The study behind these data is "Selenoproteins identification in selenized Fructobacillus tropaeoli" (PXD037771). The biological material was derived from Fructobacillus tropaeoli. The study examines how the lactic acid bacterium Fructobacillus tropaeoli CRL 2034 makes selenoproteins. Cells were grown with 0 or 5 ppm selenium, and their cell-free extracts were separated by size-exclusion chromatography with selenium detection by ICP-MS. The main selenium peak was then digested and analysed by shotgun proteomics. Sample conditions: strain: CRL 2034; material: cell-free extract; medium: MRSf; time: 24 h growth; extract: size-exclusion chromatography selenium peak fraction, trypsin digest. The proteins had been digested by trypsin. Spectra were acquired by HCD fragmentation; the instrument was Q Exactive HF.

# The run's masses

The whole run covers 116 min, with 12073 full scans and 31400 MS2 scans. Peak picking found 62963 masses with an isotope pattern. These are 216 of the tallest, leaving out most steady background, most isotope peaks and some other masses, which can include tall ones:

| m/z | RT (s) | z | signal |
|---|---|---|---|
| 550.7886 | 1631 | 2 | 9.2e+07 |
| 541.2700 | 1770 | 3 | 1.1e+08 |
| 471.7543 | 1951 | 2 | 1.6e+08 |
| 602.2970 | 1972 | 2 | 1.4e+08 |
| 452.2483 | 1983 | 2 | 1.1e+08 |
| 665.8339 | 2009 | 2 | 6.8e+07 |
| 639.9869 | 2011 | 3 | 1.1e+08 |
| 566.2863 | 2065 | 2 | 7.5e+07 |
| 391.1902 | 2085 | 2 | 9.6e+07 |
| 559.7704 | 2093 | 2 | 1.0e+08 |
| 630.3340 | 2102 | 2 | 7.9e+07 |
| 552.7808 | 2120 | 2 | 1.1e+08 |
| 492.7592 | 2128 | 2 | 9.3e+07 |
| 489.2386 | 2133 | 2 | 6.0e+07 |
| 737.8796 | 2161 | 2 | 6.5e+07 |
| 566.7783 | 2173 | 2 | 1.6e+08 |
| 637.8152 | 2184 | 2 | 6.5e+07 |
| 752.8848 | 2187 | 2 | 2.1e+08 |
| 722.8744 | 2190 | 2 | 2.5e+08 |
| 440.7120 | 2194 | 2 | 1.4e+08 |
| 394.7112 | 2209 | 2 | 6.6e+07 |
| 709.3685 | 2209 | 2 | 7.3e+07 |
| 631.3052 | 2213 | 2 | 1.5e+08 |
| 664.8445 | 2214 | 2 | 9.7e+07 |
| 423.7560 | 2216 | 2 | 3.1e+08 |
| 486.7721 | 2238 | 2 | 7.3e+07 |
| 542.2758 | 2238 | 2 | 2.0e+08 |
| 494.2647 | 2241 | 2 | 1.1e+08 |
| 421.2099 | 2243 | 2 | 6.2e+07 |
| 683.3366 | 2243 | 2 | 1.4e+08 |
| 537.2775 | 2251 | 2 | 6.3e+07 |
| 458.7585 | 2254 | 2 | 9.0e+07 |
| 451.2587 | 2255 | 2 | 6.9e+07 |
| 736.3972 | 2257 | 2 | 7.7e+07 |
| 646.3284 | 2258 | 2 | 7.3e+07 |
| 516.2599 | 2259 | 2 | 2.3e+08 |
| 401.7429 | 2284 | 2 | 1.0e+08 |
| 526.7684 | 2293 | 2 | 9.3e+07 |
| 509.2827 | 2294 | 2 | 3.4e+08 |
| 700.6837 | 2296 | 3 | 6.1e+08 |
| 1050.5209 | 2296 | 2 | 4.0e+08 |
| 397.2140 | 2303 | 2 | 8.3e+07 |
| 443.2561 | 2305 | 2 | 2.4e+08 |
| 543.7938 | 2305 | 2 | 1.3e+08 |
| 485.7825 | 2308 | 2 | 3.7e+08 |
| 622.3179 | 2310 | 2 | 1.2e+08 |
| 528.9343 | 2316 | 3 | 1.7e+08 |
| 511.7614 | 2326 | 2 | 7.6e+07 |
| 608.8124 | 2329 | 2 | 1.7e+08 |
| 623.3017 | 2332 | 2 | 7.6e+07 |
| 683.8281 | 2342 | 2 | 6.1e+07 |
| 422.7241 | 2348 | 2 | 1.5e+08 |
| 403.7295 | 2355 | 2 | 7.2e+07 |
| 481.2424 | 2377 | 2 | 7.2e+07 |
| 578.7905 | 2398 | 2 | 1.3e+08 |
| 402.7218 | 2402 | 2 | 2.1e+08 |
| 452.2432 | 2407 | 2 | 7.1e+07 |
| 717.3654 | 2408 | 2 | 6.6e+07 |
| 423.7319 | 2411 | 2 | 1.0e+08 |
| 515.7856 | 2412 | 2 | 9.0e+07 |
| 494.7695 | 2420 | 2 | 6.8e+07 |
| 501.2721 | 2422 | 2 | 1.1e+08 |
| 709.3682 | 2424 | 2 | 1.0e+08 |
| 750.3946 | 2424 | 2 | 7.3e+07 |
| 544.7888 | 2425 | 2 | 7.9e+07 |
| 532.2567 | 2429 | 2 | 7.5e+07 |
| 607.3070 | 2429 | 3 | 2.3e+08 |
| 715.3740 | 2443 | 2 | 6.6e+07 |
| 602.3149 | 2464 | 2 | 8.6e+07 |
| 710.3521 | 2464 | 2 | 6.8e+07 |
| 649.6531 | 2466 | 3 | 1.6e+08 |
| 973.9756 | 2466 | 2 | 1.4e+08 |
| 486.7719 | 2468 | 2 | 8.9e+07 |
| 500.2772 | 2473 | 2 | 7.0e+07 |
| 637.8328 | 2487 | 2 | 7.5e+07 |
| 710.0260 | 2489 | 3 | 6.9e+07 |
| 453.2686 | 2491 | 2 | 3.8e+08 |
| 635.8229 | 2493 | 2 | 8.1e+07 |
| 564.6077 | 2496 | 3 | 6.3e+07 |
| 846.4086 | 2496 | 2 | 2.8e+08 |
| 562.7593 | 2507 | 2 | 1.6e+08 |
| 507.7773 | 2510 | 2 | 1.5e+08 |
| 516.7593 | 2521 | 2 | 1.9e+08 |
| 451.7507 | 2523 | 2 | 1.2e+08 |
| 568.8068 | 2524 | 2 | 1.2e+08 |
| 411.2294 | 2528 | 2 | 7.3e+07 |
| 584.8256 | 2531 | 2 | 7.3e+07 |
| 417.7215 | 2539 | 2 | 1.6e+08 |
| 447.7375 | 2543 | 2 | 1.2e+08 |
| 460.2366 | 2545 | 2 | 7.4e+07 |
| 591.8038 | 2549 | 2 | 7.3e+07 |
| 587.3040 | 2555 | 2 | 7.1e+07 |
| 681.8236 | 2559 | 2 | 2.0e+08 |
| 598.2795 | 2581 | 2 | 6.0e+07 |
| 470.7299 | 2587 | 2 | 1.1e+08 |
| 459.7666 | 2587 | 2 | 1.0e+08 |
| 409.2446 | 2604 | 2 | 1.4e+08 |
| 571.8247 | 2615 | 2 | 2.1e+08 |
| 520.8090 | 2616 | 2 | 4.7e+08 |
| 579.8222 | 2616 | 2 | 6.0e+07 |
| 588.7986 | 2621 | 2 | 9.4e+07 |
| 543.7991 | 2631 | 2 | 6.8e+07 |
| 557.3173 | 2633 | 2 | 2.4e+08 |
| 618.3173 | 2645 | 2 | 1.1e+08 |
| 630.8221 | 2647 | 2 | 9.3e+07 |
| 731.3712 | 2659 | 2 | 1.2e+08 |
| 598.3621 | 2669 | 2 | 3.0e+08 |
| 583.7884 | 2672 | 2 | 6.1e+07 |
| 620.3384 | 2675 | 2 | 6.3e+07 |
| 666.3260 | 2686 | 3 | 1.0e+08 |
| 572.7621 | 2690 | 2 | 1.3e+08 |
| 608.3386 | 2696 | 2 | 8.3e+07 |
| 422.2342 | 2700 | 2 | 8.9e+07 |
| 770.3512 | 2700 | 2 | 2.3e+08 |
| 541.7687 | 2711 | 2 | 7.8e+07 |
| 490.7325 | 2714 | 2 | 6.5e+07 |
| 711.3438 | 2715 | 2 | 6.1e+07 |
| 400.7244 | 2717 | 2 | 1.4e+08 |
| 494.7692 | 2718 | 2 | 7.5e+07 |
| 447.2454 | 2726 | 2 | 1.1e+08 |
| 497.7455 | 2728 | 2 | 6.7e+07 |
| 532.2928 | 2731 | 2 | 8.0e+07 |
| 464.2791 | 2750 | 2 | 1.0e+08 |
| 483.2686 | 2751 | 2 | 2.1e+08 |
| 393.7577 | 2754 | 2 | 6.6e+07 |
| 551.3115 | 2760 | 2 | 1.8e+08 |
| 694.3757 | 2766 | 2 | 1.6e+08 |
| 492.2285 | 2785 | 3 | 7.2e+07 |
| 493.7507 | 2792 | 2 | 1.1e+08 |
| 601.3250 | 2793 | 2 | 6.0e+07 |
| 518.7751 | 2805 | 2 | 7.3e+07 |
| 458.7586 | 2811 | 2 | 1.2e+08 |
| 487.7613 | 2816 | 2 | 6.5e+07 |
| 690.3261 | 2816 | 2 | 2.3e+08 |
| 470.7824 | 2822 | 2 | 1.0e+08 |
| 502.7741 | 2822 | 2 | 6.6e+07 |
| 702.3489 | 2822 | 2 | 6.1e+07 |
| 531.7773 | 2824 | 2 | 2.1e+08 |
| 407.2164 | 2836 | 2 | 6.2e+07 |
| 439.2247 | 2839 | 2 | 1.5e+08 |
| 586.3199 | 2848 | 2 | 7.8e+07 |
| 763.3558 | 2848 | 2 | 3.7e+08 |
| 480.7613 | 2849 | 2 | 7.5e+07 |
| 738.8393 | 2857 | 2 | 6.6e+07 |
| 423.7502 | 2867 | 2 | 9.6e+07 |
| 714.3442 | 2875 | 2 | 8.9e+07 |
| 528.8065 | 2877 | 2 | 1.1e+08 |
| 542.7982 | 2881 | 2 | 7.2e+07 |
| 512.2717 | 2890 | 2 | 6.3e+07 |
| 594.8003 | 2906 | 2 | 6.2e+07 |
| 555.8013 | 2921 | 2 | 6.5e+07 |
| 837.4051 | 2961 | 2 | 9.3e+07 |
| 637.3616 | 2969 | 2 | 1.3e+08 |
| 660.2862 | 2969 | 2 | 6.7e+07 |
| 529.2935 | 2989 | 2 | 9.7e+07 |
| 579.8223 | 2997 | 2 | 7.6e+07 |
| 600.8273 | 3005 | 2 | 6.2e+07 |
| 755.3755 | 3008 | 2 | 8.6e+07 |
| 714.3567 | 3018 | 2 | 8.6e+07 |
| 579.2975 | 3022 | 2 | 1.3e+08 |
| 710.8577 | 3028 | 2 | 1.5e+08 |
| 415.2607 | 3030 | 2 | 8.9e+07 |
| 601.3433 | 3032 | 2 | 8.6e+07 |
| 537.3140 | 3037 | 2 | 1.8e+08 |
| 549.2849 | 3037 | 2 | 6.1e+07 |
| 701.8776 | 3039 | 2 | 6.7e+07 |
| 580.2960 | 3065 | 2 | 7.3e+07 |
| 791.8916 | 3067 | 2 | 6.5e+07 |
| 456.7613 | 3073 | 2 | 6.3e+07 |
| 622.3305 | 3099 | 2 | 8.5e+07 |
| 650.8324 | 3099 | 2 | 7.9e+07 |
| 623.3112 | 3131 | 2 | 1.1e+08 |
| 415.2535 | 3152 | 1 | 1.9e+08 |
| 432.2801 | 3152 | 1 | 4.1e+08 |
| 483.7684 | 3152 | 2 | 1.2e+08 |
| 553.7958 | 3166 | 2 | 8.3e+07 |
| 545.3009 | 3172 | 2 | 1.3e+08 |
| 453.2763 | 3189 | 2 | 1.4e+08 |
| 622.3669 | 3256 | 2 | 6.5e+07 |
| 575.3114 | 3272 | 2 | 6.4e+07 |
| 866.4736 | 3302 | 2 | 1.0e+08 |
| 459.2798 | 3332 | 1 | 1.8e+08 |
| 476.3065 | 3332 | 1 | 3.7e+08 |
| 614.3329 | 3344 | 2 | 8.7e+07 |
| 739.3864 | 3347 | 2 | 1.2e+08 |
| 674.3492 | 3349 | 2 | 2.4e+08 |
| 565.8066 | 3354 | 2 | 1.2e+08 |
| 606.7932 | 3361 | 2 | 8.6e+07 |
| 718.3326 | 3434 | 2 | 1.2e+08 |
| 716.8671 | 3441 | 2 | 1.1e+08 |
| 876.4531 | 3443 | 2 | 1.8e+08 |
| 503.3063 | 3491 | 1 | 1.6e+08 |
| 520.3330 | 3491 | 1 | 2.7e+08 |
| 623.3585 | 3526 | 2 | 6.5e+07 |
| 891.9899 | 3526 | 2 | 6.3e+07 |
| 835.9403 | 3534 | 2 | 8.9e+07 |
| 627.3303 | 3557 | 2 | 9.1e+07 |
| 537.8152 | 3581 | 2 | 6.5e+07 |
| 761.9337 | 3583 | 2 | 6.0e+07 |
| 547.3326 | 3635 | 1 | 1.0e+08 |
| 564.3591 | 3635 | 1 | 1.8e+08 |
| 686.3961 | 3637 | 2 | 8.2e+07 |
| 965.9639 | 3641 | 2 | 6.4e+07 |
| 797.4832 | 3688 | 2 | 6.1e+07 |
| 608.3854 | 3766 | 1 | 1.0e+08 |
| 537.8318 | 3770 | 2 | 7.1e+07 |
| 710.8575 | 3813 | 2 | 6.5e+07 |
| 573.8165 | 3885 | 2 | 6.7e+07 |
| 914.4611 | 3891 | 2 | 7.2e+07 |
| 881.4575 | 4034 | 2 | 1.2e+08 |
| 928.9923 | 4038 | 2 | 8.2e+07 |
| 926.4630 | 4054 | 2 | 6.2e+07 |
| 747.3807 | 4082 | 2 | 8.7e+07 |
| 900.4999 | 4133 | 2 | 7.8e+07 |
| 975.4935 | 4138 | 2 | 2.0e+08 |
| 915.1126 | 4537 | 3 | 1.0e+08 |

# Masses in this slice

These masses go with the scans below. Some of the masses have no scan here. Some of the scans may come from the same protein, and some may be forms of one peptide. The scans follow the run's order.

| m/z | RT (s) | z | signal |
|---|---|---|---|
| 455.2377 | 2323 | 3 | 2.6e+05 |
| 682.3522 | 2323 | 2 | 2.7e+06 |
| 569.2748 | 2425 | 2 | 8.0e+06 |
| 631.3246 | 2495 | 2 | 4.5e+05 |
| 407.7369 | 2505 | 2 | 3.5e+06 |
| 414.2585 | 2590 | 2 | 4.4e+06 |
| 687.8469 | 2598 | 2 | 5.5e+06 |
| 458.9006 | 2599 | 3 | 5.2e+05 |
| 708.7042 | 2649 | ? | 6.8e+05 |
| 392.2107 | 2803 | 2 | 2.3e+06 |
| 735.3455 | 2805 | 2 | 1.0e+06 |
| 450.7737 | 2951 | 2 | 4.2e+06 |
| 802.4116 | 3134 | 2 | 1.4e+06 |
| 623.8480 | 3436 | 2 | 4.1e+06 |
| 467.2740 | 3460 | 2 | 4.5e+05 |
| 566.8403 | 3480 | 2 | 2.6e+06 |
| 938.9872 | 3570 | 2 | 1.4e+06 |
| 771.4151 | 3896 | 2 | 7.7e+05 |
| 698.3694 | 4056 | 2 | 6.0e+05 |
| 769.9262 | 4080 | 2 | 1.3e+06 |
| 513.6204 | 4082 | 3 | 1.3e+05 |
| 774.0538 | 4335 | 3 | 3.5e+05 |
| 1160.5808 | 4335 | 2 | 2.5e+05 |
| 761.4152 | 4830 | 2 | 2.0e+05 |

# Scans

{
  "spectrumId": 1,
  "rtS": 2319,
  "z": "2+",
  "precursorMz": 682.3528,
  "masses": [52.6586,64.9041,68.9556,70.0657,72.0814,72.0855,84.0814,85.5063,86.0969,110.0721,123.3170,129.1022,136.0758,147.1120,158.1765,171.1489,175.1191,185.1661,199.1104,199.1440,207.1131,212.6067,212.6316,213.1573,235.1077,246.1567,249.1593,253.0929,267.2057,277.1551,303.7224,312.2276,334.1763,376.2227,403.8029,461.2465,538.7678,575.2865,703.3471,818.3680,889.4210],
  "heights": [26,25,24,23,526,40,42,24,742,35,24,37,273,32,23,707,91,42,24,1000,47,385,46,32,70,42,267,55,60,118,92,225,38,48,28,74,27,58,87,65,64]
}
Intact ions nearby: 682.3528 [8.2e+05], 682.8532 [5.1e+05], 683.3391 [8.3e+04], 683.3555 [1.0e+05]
Annotated peaks: y1 +R = 175.12, y2 +A = 246.16, y4 +SQ = 461.25, y5 +N = 575.29, y6 +Q = 703.35, y7 +D = 818.37, y8 +A = 889.42, b2 +VV = 199.14, b3 +I = 312.23, a2 = 171.15, YA-CO internal = 207.11, YA internal = 235.11, IY-CO internal = 249.16, IY internal = 277.16, VIY internal = 376.22, immonium V = 72.08, immonium L/I = 86.10, immonium Y = 136.08
Proposed peptide: VVIYADQNSQAR (prob. 0.99)
From: Fe-S cluster assembly scaffold protein SufB (SufB) (R53137_KAKDMLNK_01312, A0ABN9YWU3)

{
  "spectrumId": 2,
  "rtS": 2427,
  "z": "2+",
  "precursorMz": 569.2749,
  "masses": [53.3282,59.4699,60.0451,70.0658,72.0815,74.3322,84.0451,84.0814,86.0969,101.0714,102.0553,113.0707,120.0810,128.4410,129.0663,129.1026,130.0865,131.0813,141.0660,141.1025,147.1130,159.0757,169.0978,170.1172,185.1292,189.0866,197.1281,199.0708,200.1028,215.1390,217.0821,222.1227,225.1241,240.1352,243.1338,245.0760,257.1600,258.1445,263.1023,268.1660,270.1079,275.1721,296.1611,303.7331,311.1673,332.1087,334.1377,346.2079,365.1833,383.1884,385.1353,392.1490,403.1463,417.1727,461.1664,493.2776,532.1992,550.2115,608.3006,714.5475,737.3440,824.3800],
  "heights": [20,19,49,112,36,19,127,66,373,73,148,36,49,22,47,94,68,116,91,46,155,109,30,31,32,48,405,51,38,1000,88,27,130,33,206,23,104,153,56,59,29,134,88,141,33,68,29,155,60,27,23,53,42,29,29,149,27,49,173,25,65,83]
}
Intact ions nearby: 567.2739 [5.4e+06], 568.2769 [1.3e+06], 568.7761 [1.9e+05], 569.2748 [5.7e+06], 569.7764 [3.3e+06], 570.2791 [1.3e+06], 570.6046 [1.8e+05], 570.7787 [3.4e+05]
Annotated peaks: y1 +K = 147.11, y2 +Q = 275.17, y3 +A = 346.21, y4 +F = 493.28, y5 +D = 608.30, y6 +E = 737.34, y7 +S = 824.38, b2 +EL = 243.13, y1-H2O = 129.10, y1-NH3 = 130.09, y2-H2O = 257.16, y2-NH3 = 258.14, b2-H2O = 225.12, b3-H2O = 296.16, b4-H2O = 383.19, a1 = 102.06, a2 = 215.14, AS-CO internal = 131.08, AS-H2O internal = 141.07, AS internal = 159.08, LA internal = 185.13, SE-CO internal = 189.09, SE-H2O internal = 199.07, AQ internal = 200.10, SE internal = 217.08, ED internal = 245.08, DF internal = 263.10, SED internal = 332.11, DFA internal = 334.14, ASED internal = 403.15, immonium S = 60.05, immonium E-H2O = 84.05, immonium K-NH3 = 84.08, immonium L/I = 86.10, immonium Q = 101.07, immonium F = 120.08
Proposed peptide: ELASEDFAQK (prob. 0.99)
From: Ribosomal RNA large subunit methyltransferase H (rlmH, A0A3F3HAW4)

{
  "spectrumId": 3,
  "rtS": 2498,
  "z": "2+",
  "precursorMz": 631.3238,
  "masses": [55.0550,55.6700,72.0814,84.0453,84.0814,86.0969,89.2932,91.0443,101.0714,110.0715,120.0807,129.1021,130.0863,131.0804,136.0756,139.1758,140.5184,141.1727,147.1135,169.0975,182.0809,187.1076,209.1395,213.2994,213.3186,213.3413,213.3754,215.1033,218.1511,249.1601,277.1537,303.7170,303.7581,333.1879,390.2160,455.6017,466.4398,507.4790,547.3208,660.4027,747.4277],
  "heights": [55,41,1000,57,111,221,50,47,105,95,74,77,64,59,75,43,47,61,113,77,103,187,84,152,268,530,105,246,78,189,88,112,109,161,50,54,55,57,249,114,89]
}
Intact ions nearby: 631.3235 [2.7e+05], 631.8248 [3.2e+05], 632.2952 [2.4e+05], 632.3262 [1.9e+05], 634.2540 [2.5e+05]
Annotated peaks: y3 +SAR = 333.19, y5 +TI = 547.32, y6 +I = 660.40, y7 +S = 747.43, b2 +VD = 215.10, a2 = 187.11, immonium V = 72.08, immonium Q-NH3 = 84.05, immonium L/I = 86.10, immonium Q = 101.07
Proposed peptide: VDGDQSITISAR (prob. 0.80)
From: GTPase HflX (hflX, A0A3F3H2F8), if the peptide is right

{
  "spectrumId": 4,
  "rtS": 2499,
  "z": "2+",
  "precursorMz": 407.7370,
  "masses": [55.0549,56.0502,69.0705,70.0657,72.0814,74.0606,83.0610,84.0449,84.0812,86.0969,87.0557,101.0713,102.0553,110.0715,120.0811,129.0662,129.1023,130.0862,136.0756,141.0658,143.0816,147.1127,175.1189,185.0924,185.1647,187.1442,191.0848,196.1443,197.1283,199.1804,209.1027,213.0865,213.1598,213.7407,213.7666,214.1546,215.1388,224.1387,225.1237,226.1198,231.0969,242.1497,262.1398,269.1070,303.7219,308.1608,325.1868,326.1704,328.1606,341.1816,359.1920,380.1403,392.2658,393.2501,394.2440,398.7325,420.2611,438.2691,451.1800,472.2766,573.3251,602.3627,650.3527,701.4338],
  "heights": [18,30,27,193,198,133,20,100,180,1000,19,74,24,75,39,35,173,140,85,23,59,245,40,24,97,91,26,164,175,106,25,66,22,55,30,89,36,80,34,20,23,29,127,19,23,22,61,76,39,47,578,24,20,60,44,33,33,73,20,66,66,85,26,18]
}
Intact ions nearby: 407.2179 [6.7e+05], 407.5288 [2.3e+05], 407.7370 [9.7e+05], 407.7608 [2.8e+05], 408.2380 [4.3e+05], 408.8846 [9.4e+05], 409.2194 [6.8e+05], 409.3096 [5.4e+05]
Annotated peaks: y1 +K = 147.11, y2 +D = 262.14, y3 +P = 359.19, y4 +L = 472.28, y5 +T = 573.33, b2 +QL = 242.15, y1-H2O = 129.10, y1-NH3 = 130.09, y3-H2O = 341.18, b2-H2O = 224.14, b2-NH3 = 225.12, b3-H2O = 325.19, b3-NH3 = 326.17, b4-H2O = 438.27, b6-H2O = 650.35, a1 = 101.07, a2 = 214.15, precursor-H2O++ = 398.73, PD-CO internal = 185.09, LT-CO internal = 187.14, LT-H2O internal = 197.13, PD internal = 213.09, LT internal = 215.14, immonium P = 70.07, immonium T = 74.06, immonium Q-NH3 = 84.04, immonium K-NH3 = 84.08, immonium L/I = 86.10
Proposed peptide: QLTLPDK (prob. 0.99)
From: GTPase HflX (hflX, A0A3F3H2F8)

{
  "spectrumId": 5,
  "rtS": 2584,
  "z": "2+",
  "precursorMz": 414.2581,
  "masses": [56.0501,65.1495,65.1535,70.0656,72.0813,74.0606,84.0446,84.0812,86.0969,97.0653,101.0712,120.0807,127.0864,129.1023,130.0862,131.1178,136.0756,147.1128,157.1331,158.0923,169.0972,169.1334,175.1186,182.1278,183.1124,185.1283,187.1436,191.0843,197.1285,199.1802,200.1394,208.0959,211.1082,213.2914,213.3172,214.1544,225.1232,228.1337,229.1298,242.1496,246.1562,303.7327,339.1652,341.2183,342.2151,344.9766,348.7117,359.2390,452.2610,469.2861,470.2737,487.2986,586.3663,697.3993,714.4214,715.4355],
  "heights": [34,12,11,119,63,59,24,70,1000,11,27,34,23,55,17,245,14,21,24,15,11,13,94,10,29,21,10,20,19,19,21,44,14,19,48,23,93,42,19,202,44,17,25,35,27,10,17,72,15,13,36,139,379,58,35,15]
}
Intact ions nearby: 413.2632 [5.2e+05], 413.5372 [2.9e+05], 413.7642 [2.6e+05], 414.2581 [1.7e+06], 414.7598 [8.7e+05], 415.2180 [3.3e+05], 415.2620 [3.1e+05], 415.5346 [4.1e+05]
Annotated peaks: y1 +R = 175.12, y2 +A = 246.16, y3 +L = 359.24, y4 +Q = 487.30, y5 +V = 586.37, y6 +Q = 714.42, b2 +LQ = 242.15, b3 +V = 341.22, y1-NH3 = 158.09, y2-NH3 = 229.13, y3-NH3 = 342.22, y4-H2O = 469.29, y4-NH3 = 470.27, y6-NH3 = 697.40, b2-NH3 = 225.12, a2 = 214.15, LA-CO internal = 157.13, LA internal = 185.13, QV-CO internal = 200.14, QV internal = 228.13, immonium V = 72.08, immonium Q-NH3 = 84.04, immonium L/I = 86.10, immonium Q = 101.07
Proposed peptide: LQVQLAR (prob. 0.99)
From: GTPase HflX (hflX, A0A3F3H2F8)

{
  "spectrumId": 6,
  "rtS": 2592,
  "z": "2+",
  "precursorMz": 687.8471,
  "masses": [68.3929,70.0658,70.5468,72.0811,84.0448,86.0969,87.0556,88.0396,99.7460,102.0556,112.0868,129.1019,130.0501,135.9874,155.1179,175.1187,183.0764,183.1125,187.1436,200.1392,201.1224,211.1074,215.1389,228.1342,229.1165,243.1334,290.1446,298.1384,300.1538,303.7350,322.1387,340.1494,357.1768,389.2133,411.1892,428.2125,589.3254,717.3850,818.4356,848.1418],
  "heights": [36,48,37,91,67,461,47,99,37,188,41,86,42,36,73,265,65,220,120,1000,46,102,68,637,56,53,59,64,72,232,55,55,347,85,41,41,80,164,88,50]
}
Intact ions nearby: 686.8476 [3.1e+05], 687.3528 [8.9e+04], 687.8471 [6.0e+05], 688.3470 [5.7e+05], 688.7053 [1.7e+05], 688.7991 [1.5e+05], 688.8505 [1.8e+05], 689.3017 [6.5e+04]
Annotated peaks: y1 +R = 175.12, y2 +D = 290.14, y3 +V = 389.21, y5 +TV = 589.33, y7 +GA = 717.39, y8 +T = 818.44, b2 +NL = 228.13, b3 +E = 357.18, b4 +A = 428.21, b2-NH3 = 211.11, b3-NH3 = 340.15, b4-NH3 = 411.19, a1 = 87.06, a2 = 200.14, TV-H2O internal = 183.11, TV internal = 201.12, LE-CO internal = 215.14, LE internal = 243.13, immonium V = 72.08, immonium E-H2O = 84.04, immonium L/I = 86.10, immonium D = 88.04, immonium E = 102.06, immonium R-NH3 = 112.09
Proposed peptide: NLEAETGATVVDR (prob. 0.99)
From: GTPase HflX (hflX, A0A3F3H2F8)

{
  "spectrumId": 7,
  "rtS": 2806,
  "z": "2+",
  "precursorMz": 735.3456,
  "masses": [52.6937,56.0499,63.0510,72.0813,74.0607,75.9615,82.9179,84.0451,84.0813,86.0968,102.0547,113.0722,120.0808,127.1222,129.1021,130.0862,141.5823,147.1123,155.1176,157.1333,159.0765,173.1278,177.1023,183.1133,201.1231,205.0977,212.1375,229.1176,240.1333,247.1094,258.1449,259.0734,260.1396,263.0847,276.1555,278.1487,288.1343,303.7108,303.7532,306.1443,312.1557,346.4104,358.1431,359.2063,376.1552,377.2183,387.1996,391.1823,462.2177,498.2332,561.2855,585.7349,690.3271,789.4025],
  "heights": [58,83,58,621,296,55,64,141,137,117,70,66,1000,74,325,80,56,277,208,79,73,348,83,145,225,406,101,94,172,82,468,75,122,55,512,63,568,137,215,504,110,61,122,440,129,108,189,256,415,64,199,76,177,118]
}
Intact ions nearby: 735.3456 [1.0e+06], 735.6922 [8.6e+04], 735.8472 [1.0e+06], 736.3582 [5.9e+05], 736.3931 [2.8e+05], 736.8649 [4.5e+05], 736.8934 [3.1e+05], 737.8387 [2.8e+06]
Annotated peaks: y1 +K = 147.11, y2 +E = 276.16, y3 +D = 391.18, y4 +A = 462.22, y5 +V = 561.29, y6 +E = 690.33, y7 +V = 789.40, b2 +FG = 205.10, b3 +T = 306.14, y1-H2O = 129.10, y1-NH3 = 130.09, y2-H2O = 258.14, b3-H2O = 288.13, b4-H2O = 387.20, a2 = 177.10, a3 = 278.15, GT internal = 159.08, TV-CO internal = 173.13, TV-H2O internal = 183.11, TV internal = 201.12, VE internal = 229.12, M(ox)V internal = 247.11, VEM(ox)-H2O internal = 358.14, VEM(ox) internal = 376.16, immonium V = 72.08, immonium T = 74.06, immonium E-H2O = 84.05, immonium K-NH3 = 84.08, immonium E = 102.05, immonium F = 120.08
Proposed peptide: FGTVEM(ox)VEVADEK (prob. 0.99)
From: Ribosomal RNA large subunit methyltransferase H (rlmH, A0A3F3HAW4)

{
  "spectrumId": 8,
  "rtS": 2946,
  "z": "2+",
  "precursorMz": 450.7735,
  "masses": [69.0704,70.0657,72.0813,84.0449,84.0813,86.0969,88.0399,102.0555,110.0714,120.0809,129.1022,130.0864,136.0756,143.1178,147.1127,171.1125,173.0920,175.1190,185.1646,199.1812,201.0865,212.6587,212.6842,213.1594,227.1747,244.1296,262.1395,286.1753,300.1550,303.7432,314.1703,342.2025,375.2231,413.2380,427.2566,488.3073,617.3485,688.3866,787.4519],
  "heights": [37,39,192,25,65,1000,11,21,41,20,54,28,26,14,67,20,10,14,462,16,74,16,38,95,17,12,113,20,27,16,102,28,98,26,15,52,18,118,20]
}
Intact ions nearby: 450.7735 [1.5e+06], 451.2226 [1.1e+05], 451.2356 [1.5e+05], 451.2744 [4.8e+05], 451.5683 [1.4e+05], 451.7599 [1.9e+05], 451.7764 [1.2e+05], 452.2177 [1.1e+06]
Annotated peaks: y1 +K = 147.11, y2 +D = 262.14, y3 +L = 375.22, y4 +I = 488.31, y5 +E = 617.35, y6 +A = 688.39, y7 +V = 787.45, b2 +IV = 213.16, b4 +AE = 413.24, y1-H2O = 129.10, y1-NH3 = 130.09, y2-H2O = 244.13, a2 = 185.16, VA-CO internal = 143.12, VA internal = 171.11, AE-CO internal = 173.09, IL-CO internal = 199.18, AE internal = 201.09, IL internal = 227.17, VAE internal = 300.16, AEI internal = 314.17, ILD internal = 342.20, AEIL internal = 427.26, immonium V = 72.08, immonium E-H2O = 84.04, immonium K-NH3 = 84.08, immonium L/I = 86.10, immonium D = 88.04, immonium E = 102.06
Proposed peptide: IVAEILDK (prob. 0.99)
From: GTPase HflX (hflX, A0A3F3H2F8)

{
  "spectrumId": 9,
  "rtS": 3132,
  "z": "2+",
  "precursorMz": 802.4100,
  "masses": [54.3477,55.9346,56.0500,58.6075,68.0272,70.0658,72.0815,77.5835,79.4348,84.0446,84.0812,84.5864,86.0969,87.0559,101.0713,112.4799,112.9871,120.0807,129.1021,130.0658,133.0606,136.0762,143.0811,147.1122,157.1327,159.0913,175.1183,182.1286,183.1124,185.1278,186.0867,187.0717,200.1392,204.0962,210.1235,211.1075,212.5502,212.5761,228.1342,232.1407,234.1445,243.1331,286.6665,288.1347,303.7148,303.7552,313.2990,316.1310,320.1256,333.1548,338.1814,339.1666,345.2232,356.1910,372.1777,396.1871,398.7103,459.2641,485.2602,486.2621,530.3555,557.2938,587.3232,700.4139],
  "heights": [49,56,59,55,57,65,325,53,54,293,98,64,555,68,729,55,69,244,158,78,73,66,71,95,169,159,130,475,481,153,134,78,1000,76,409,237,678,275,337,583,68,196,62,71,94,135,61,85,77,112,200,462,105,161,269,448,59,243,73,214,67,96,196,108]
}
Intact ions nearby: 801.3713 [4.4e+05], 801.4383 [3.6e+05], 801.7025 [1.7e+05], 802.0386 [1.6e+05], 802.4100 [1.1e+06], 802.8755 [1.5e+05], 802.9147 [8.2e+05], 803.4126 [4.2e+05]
Annotated peaks: y1 +R = 175.12, y2 +G = 232.14, y3 +I = 345.22, y4 +N = 459.26, y5 +Q = 587.32, y6 +I = 700.41, b2 +QV = 228.13, b3 +Q = 356.19, b2-H2O = 210.12, b2-NH3 = 211.11, b3-H2O = 338.18, b3-NH3 = 339.17, b4-NH3 = 396.19, a1 = 101.07, a2 = 200.14, QG internal = 186.09, EI internal = 243.13, QGF internal = 333.15, immonium V = 72.08, immonium E-H2O = 84.04, immonium L/I = 86.10, immonium N = 87.06, immonium F = 120.08
Proposed peptide: QVQGFNTEIQNIGR (prob. 0.99)
From: Fe-S cluster assembly scaffold protein SufB (SufB) (R53137_KAKDMLNK_01312, A0ABN9YWU3)

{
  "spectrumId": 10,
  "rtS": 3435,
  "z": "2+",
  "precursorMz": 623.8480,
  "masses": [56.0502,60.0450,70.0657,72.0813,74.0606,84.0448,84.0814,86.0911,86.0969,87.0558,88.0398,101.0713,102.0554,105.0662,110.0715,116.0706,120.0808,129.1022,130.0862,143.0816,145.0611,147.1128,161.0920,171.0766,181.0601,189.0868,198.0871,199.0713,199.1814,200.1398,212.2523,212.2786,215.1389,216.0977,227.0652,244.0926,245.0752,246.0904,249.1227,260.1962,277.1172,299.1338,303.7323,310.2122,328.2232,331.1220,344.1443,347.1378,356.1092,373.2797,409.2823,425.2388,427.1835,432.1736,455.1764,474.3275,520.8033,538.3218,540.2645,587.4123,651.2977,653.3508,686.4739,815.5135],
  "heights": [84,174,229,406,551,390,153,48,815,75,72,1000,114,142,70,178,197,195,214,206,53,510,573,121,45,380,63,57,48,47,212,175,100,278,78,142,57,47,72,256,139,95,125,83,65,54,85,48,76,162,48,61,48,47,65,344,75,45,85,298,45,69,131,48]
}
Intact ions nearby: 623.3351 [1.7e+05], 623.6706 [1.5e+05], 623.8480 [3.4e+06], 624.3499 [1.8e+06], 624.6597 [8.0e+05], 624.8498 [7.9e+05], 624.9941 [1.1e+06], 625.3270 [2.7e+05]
Annotated peaks: y1 +K = 147.11, y2 +I = 260.20, y3 +L = 373.28, y4 +T = 474.33, y5 +L = 587.41, y6 +V = 686.47, y7 +E = 815.51, b2 +TS = 189.09, b4 +QD = 432.17, y1-H2O = 129.10, y1-NH3 = 130.09, y9-H2O++ = 520.80, b2-H2O = 171.08, b3-H2O = 299.13, a1 = 74.06, a2 = 161.09, SQ-H2O internal = 198.09, LT internal = 215.14, SQ internal = 216.10, DE-H2O internal = 227.07, QD internal = 244.09, DE internal = 245.08, LTL-H2O internal = 310.21, LTL internal = 328.22, SQD internal = 331.12, DEV internal = 344.14, immonium S = 60.05, immonium V = 72.08, immonium E-H2O = 84.04, immonium K-NH3 = 84.08, immonium L/I = 86.10, immonium D = 88.04, immonium Q = 101.07, immonium E = 102.06
Proposed peptide: TSQDEVLTLIK (prob. 0.99)
From: GTPase HflX (hflX, A0A3F3H2F8)

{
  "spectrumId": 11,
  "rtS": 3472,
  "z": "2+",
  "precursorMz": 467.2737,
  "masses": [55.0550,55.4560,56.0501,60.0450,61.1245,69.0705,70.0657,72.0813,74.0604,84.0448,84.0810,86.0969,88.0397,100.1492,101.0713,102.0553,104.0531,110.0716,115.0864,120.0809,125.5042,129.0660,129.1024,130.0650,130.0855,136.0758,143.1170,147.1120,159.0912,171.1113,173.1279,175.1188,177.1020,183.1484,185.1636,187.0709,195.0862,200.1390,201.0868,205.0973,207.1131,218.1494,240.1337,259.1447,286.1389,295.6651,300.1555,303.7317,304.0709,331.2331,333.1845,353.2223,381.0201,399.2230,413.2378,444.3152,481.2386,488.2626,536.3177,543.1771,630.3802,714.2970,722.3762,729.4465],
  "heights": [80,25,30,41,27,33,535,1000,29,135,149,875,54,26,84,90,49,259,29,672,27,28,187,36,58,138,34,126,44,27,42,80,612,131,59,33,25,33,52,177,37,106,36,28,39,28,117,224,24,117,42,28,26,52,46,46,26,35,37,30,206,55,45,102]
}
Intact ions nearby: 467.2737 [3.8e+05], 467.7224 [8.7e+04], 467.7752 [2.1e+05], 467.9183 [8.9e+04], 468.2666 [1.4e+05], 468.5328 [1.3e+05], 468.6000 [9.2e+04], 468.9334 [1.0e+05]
Annotated peaks: y1 +K = 147.11, y2 +A = 218.15, y3 +L = 331.23, y4 +I = 444.32, y6 +GE = 630.38, y7 +V = 729.45, b2 +GF = 205.10, y1-H2O = 129.10, y1-NH3 = 130.09, y2-H2O = 200.14, a2 = 177.10, GE internal = 187.07, VGE internal = 286.14, GEI internal = 300.16, VGEI internal = 399.22, GEIL internal = 413.24, immonium V = 72.08, immonium E-H2O = 84.04, immonium K-NH3 = 84.08, immonium L/I = 86.10, immonium E = 102.06, immonium F = 120.08
Proposed peptide: GFVGEILAK (prob. 0.99)
From: Fe-S cluster assembly scaffold protein SufB (SufB) (R53137_KAKDMLNK_01312, A0ABN9YWU3)

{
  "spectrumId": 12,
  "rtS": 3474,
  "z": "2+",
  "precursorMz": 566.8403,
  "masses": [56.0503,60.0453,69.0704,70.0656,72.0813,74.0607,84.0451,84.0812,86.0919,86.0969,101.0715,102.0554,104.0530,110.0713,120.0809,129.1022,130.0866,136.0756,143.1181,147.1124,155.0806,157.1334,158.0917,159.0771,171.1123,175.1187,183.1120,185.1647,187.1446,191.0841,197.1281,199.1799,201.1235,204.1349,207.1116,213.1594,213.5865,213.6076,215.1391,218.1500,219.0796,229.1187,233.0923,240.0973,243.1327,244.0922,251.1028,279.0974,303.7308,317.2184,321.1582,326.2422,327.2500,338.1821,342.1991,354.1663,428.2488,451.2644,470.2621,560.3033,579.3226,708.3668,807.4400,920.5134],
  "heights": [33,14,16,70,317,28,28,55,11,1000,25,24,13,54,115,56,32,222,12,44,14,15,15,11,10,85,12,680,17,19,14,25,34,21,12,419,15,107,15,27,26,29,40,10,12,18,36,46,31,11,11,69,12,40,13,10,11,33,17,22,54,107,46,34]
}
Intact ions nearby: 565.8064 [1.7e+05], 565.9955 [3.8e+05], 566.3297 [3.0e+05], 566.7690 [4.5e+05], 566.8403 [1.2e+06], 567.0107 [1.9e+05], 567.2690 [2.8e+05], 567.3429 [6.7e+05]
Annotated peaks: y1 +R = 175.12, y2 +Y = 338.18, y3 +I = 451.26, y4 +Q = 579.32, y5 +E = 708.37, y6 +V = 807.44, y7 +L = 920.51, b2 +LV = 213.16, b3 +L = 326.24, y1-NH3 = 158.09, y2-NH3 = 321.16, a2 = 185.16, VE-CO internal = 201.12, VE internal = 229.12, LVE internal = 342.20, LVEQ internal = 470.26, immonium V = 72.08, immonium E-H2O = 84.05, immonium L/I = 86.10, immonium Q = 101.07, immonium E = 102.06, immonium Y = 136.08
Proposed peptide: LVLVEQIYR (prob. 0.99)
From: Ribosomal RNA large subunit methyltransferase H (rlmH, A0A3F3HAW4)

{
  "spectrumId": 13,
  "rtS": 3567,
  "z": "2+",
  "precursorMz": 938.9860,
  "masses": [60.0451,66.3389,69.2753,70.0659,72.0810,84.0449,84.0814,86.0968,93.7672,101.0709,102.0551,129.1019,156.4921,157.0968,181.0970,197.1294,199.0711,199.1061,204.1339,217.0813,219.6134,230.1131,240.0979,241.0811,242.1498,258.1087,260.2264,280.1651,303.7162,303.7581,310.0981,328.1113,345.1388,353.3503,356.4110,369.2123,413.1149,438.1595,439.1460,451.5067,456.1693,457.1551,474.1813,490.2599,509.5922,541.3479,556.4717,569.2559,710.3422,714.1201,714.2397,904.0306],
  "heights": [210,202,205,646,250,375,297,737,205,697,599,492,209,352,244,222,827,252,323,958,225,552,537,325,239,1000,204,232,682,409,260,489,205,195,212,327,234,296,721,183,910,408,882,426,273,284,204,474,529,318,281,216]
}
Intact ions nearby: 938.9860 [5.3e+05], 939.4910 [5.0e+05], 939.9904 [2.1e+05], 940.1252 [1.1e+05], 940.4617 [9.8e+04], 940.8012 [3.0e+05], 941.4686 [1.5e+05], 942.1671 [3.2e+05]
Annotated peaks: y2 +GK = 204.13, y5 +TNA = 490.26, y7 +GY = 710.34, b2 +QE = 258.11, b3 +S = 345.14, b4 +E = 474.18, y1-H2O = 129.10, b2-H2O = 240.10, b2-NH3 = 241.08, b3-NH3 = 328.11, b4-H2O = 456.17, b4-NH3 = 457.16, b5-H2O = 569.26, a1 = 101.07, a2 = 230.11, VG internal = 157.10, PT-H2O internal = 181.10, ES-H2O internal = 199.07, PT internal = 199.11, ES internal = 217.08, PTVA internal = 369.21, immonium S = 60.05, immonium P = 70.07, immonium V = 72.08, immonium E-H2O = 84.04, immonium K-NH3 = 84.08, immonium L/I = 86.10, immonium E = 102.06
Proposed peptide: QESELPTVALVGYTNAGK (prob. 0.90)
From: GTPase HflX (hflX, A0A3F3H2F8)

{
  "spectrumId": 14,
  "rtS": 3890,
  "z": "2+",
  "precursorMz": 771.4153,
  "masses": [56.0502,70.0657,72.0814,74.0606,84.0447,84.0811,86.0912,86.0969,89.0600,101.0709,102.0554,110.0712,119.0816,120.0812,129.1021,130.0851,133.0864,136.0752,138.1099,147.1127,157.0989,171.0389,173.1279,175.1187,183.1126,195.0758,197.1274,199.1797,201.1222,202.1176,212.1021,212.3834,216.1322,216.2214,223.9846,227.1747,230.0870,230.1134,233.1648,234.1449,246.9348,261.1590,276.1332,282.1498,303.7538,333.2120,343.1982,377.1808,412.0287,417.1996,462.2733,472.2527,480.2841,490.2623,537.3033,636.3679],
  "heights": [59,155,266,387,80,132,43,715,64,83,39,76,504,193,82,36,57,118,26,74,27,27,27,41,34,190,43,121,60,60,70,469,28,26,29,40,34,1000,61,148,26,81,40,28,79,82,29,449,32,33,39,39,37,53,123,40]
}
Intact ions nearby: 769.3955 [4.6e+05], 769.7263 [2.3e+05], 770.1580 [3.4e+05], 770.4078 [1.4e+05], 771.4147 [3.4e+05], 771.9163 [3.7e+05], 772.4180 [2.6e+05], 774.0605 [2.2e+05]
Annotated peaks: y1 +K = 147.11, y2 +S = 234.14, y3 +V = 333.21, y4 +F = 480.28, y5 +G = 537.30, y6 +V = 636.37, b2 +TQ = 230.11, b3 +F = 377.18, b4 +L = 490.26, y1-H2O = 129.10, y1-NH3 = 130.09, y2-H2O = 216.13, y4-H2O = 462.27, b2-H2O = 212.10, b4-H2O = 472.25, a1 = 74.06, a2 = 202.12, VG internal = 157.10, LS-CO internal = 173.13, LS-H2O internal = 183.11, LL-CO internal = 199.18, LS internal = 201.12, LL internal = 227.17, FL-CO internal = 233.16, FL internal = 261.16, QF internal = 276.13, LSDT internal = 417.20, immonium V = 72.08, immonium Q-NH3 = 84.04, immonium K-NH3 = 84.08, immonium L/I = 86.10, immonium Q = 101.07, immonium F = 120.08
Proposed peptide: TQFLLSDTVGFVSK (prob. 0.99)
From: GTPase HflX (hflX, A0A3F3H2F8)

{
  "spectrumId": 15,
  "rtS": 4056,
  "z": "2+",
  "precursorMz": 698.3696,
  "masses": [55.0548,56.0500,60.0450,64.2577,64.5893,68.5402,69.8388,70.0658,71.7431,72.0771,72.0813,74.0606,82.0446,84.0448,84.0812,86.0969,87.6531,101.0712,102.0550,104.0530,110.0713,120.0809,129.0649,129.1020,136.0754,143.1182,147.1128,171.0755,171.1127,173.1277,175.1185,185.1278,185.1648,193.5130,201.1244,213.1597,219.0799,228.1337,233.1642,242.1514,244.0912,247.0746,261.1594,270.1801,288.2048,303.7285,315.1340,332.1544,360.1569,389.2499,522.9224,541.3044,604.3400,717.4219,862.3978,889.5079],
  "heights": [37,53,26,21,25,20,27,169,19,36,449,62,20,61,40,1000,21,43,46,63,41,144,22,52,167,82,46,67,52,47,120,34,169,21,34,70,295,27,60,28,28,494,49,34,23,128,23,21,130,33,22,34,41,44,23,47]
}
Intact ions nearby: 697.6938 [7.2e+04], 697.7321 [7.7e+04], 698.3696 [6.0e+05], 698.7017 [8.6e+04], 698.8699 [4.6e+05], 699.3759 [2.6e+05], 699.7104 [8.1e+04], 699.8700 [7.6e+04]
Annotated peaks: y1 +R = 175.12, y2 +I = 288.20, y3 +T = 389.25, y5 +NT = 604.34, y6 +L = 717.42, y8 +AT = 889.51, b2 +DM = 247.07, b3 +L = 360.16, a2 = 219.08, LN internal = 228.13, LF-CO internal = 233.16, LF internal = 261.16, immonium T = 74.06, immonium L/I = 86.10, immonium M = 104.05, immonium F = 120.08
Proposed peptide: DMLFATLNTTIR (prob. 0.99)
From: GTPase HflX (hflX, A0A3F3H2F8)

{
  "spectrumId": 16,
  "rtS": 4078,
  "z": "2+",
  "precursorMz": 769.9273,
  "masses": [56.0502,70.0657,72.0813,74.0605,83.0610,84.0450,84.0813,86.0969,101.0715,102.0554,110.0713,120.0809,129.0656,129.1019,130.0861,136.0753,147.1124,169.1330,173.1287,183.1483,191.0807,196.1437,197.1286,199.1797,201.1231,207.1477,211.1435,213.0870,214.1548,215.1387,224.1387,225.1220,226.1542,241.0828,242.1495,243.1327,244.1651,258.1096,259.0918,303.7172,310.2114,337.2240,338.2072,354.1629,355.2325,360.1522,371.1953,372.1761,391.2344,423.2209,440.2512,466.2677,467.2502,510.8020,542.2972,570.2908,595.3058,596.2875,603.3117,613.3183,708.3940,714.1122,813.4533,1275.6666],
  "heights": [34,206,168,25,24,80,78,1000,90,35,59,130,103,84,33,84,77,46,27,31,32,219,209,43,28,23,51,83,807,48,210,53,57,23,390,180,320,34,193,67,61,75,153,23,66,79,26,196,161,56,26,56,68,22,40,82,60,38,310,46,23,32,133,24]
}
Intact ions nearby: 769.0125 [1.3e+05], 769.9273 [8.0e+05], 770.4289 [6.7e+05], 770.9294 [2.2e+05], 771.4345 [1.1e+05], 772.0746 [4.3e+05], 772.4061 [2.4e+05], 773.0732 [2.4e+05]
Annotated peaks: y1 +K = 147.11, y2 +P = 244.17, y3 +F = 391.23, y5 +PD = 603.31, y7 +PL = 813.45, b2 +QI = 242.15, b3 +I = 355.23, b5 +EE = 613.32, y1-H2O = 129.10, y1-NH3 = 130.09, y2-H2O = 226.15, b2-H2O = 224.14, b2-NH3 = 225.12, b3-H2O = 337.22, b3-NH3 = 338.21, b4-H2O = 466.27, b4-NH3 = 467.25, b5-H2O = 595.31, b5-NH3 = 596.29, b6-H2O = 708.39, a1 = 101.07, a2 = 214.15, LP-CO internal = 183.15, LP internal = 211.14, PD internal = 213.09, IE-CO internal = 215.14, EE-H2O internal = 241.08, IE internal = 243.13, EE internal = 259.09, IEE-H2O internal = 354.16, PDF internal = 360.15, IEE internal = 372.18, PLPD internal = 423.22, PLPDF internal = 570.29, immonium P = 70.07, immonium E-H2O = 84.05, immonium K-NH3 = 84.08, immonium L/I = 86.10, immonium E = 102.06, immonium F = 120.08
Proposed peptide: QIIEELPLPDFPK (prob. 0.99)
From: Fe-S cluster assembly scaffold protein SufB (SufB) (R53137_KAKDMLNK_01312, A0ABN9YWU3)

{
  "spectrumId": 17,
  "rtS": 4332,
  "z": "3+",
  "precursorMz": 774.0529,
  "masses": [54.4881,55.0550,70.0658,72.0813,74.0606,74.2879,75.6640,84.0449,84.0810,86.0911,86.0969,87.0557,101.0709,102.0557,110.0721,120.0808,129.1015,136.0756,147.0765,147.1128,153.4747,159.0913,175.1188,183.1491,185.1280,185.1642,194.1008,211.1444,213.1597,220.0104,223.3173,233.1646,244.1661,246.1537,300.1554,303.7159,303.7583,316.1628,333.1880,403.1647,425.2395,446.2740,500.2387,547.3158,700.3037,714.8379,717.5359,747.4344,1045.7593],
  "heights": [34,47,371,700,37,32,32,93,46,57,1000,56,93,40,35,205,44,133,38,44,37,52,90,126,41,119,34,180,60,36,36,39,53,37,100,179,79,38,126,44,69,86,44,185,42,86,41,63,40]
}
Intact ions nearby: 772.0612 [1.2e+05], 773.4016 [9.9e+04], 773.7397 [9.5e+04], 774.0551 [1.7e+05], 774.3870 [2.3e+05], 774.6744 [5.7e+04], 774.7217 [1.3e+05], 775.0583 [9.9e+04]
Annotated peaks: y1 +R = 175.12, y2 +A = 246.15, y3 +S = 333.19, y4 +I = 446.27, y5 +T = 547.32, y7 +SI = 747.43, b3 +ADI = 300.16, b5 +AE = 500.24, y3-NH3 = 316.16, PL-CO internal = 183.15, IA internal = 185.13, LV-CO internal = 185.16, PL internal = 211.14, LV internal = 213.16, AEMA internal = 403.16, PLVD internal = 425.24, immonium P = 70.07, immonium V = 72.08, immonium T = 74.06, immonium E-H2O = 84.04, immonium L/I = 86.10, immonium Q = 101.07, immonium E = 102.06, immonium F = 120.08
Proposed peptide: ADIAEMAFPLVDGDQSITISAR (prob. 0.90)
From: GTPase HflX (hflX, A0A3F3H2F8)

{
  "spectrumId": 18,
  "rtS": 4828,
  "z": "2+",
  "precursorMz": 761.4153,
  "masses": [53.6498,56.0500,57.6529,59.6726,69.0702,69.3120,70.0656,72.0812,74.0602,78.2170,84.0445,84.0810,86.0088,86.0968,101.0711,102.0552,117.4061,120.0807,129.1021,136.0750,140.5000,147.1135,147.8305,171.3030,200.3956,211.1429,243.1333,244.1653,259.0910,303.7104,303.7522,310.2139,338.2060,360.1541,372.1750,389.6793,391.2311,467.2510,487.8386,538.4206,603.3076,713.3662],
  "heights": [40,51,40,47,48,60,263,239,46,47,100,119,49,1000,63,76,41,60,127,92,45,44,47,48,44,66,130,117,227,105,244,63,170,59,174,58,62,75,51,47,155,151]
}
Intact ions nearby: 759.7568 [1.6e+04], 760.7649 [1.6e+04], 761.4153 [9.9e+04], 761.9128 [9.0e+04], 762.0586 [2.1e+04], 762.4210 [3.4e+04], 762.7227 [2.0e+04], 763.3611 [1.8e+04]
Compared with scan 16, this peptide measures about 17.02 Da lighter. Recurring here: that scan's y1, y2, y3 and y5. Moved by the same mass: scan 16's b3 to 338.21.
Annotated peaks: y1 +K = 147.11, y2 +P = 244.17, y3 +F = 391.23, y5 +PD = 603.31, b3 +(pyro)-QII = 338.21, b4 +E = 467.25, y1-H2O = 129.10, a1 = 84.04, a3 = 310.21, LP internal = 211.14, IE internal = 243.13, EE internal = 259.09, PDF internal = 360.15, IEE internal = 372.18, immonium P = 70.07, immonium K-NH3 = 84.08, immonium L/I = 86.10, immonium Q = 101.07, immonium E = 102.06, immonium F = 120.08
Proposed peptide: (pyro)-QIIEELPLPDFPK (prob. 0.99)
From: Fe-S cluster assembly scaffold protein SufB (SufB) (R53137_KAKDMLNK_01312, A0ABN9YWU3)

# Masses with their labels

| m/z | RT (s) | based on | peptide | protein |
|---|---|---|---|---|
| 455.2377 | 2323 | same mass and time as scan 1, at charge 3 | VVIYADQNSQAR | Fe-S cluster assembly scaffold protein SufB (SufB) (A0ABN9YWU3) |
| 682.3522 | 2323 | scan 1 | VVIYADQNSQAR | Fe-S cluster assembly scaffold protein SufB (SufB) (A0ABN9YWU3) |
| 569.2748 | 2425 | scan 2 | ELASEDFAQK | rlmH |
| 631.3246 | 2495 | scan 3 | VDGDQSITISAR (uncertain) | hflX, if the peptide is right |
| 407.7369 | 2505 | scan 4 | QLTLPDK | hflX |
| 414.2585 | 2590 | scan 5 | LQVQLAR | hflX |
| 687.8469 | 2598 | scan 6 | NLEAETGATVVDR | hflX |
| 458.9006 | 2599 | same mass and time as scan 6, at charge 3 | NLEAETGATVVDR | hflX |
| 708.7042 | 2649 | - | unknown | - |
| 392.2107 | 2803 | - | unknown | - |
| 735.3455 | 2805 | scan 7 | FGTVEM(ox)VEVADEK | rlmH |
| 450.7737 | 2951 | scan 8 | IVAEILDK | hflX |
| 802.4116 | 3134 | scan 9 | QVQGFNTEIQNIGR | Fe-S cluster assembly scaffold protein SufB (SufB) (A0ABN9YWU3) |
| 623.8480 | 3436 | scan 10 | TSQDEVLTLIK | hflX |
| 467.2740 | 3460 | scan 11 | GFVGEILAK | Fe-S cluster assembly scaffold protein SufB (SufB) (A0ABN9YWU3) |
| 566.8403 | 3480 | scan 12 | LVLVEQIYR | rlmH |
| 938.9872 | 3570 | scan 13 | QESELPTVALVGYTNAGK | hflX |
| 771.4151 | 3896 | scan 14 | TQFLLSDTVGFVSK | hflX |
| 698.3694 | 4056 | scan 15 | DMLFATLNTTIR | hflX |
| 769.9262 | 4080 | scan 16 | QIIEELPLPDFPK | Fe-S cluster assembly scaffold protein SufB (SufB) (A0ABN9YWU3) |
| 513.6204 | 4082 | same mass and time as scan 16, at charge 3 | QIIEELPLPDFPK | Fe-S cluster assembly scaffold protein SufB (SufB) (A0ABN9YWU3) |
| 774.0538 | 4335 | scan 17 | ADIAEMAFPLVDGDQSITISAR | hflX |
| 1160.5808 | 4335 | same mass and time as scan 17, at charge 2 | ADIAEMAFPLVDGDQSITISAR | hflX |
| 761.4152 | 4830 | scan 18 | (pyro)-QIIEELPLPDFPK | Fe-S cluster assembly scaffold protein SufB (SufB) (A0ABN9YWU3) |

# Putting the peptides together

- Scans 1, 9, 11, 16 and 18: 4 peptides of Fe-S cluster assembly scaffold protein SufB (SufB) (R53137_KAKDMLNK_01312, A0ABN9YWU3). These scans cover residues 7-19, 144-155, 251-264 and 363-371 of its 396 residues.
- Scans 2, 7 and 12: 3 peptides of Ribosomal RNA large subunit methyltransferase H (rlmH, A0A3F3HAW4). These scans cover residues 30-42, 82-91 and 139-147 of its 159 residues.
- Scans 4, 5, 6, 8, 10, 13, 14, 15 and 17: 9 peptides of GTPase HflX (hflX, A0A3F3H2F8). These scans cover residues 97-109, 128-134, 204-221, 248-280, 341-362, 365-375 and 396-403 of its 435 residues. Scan 3 may belong here too.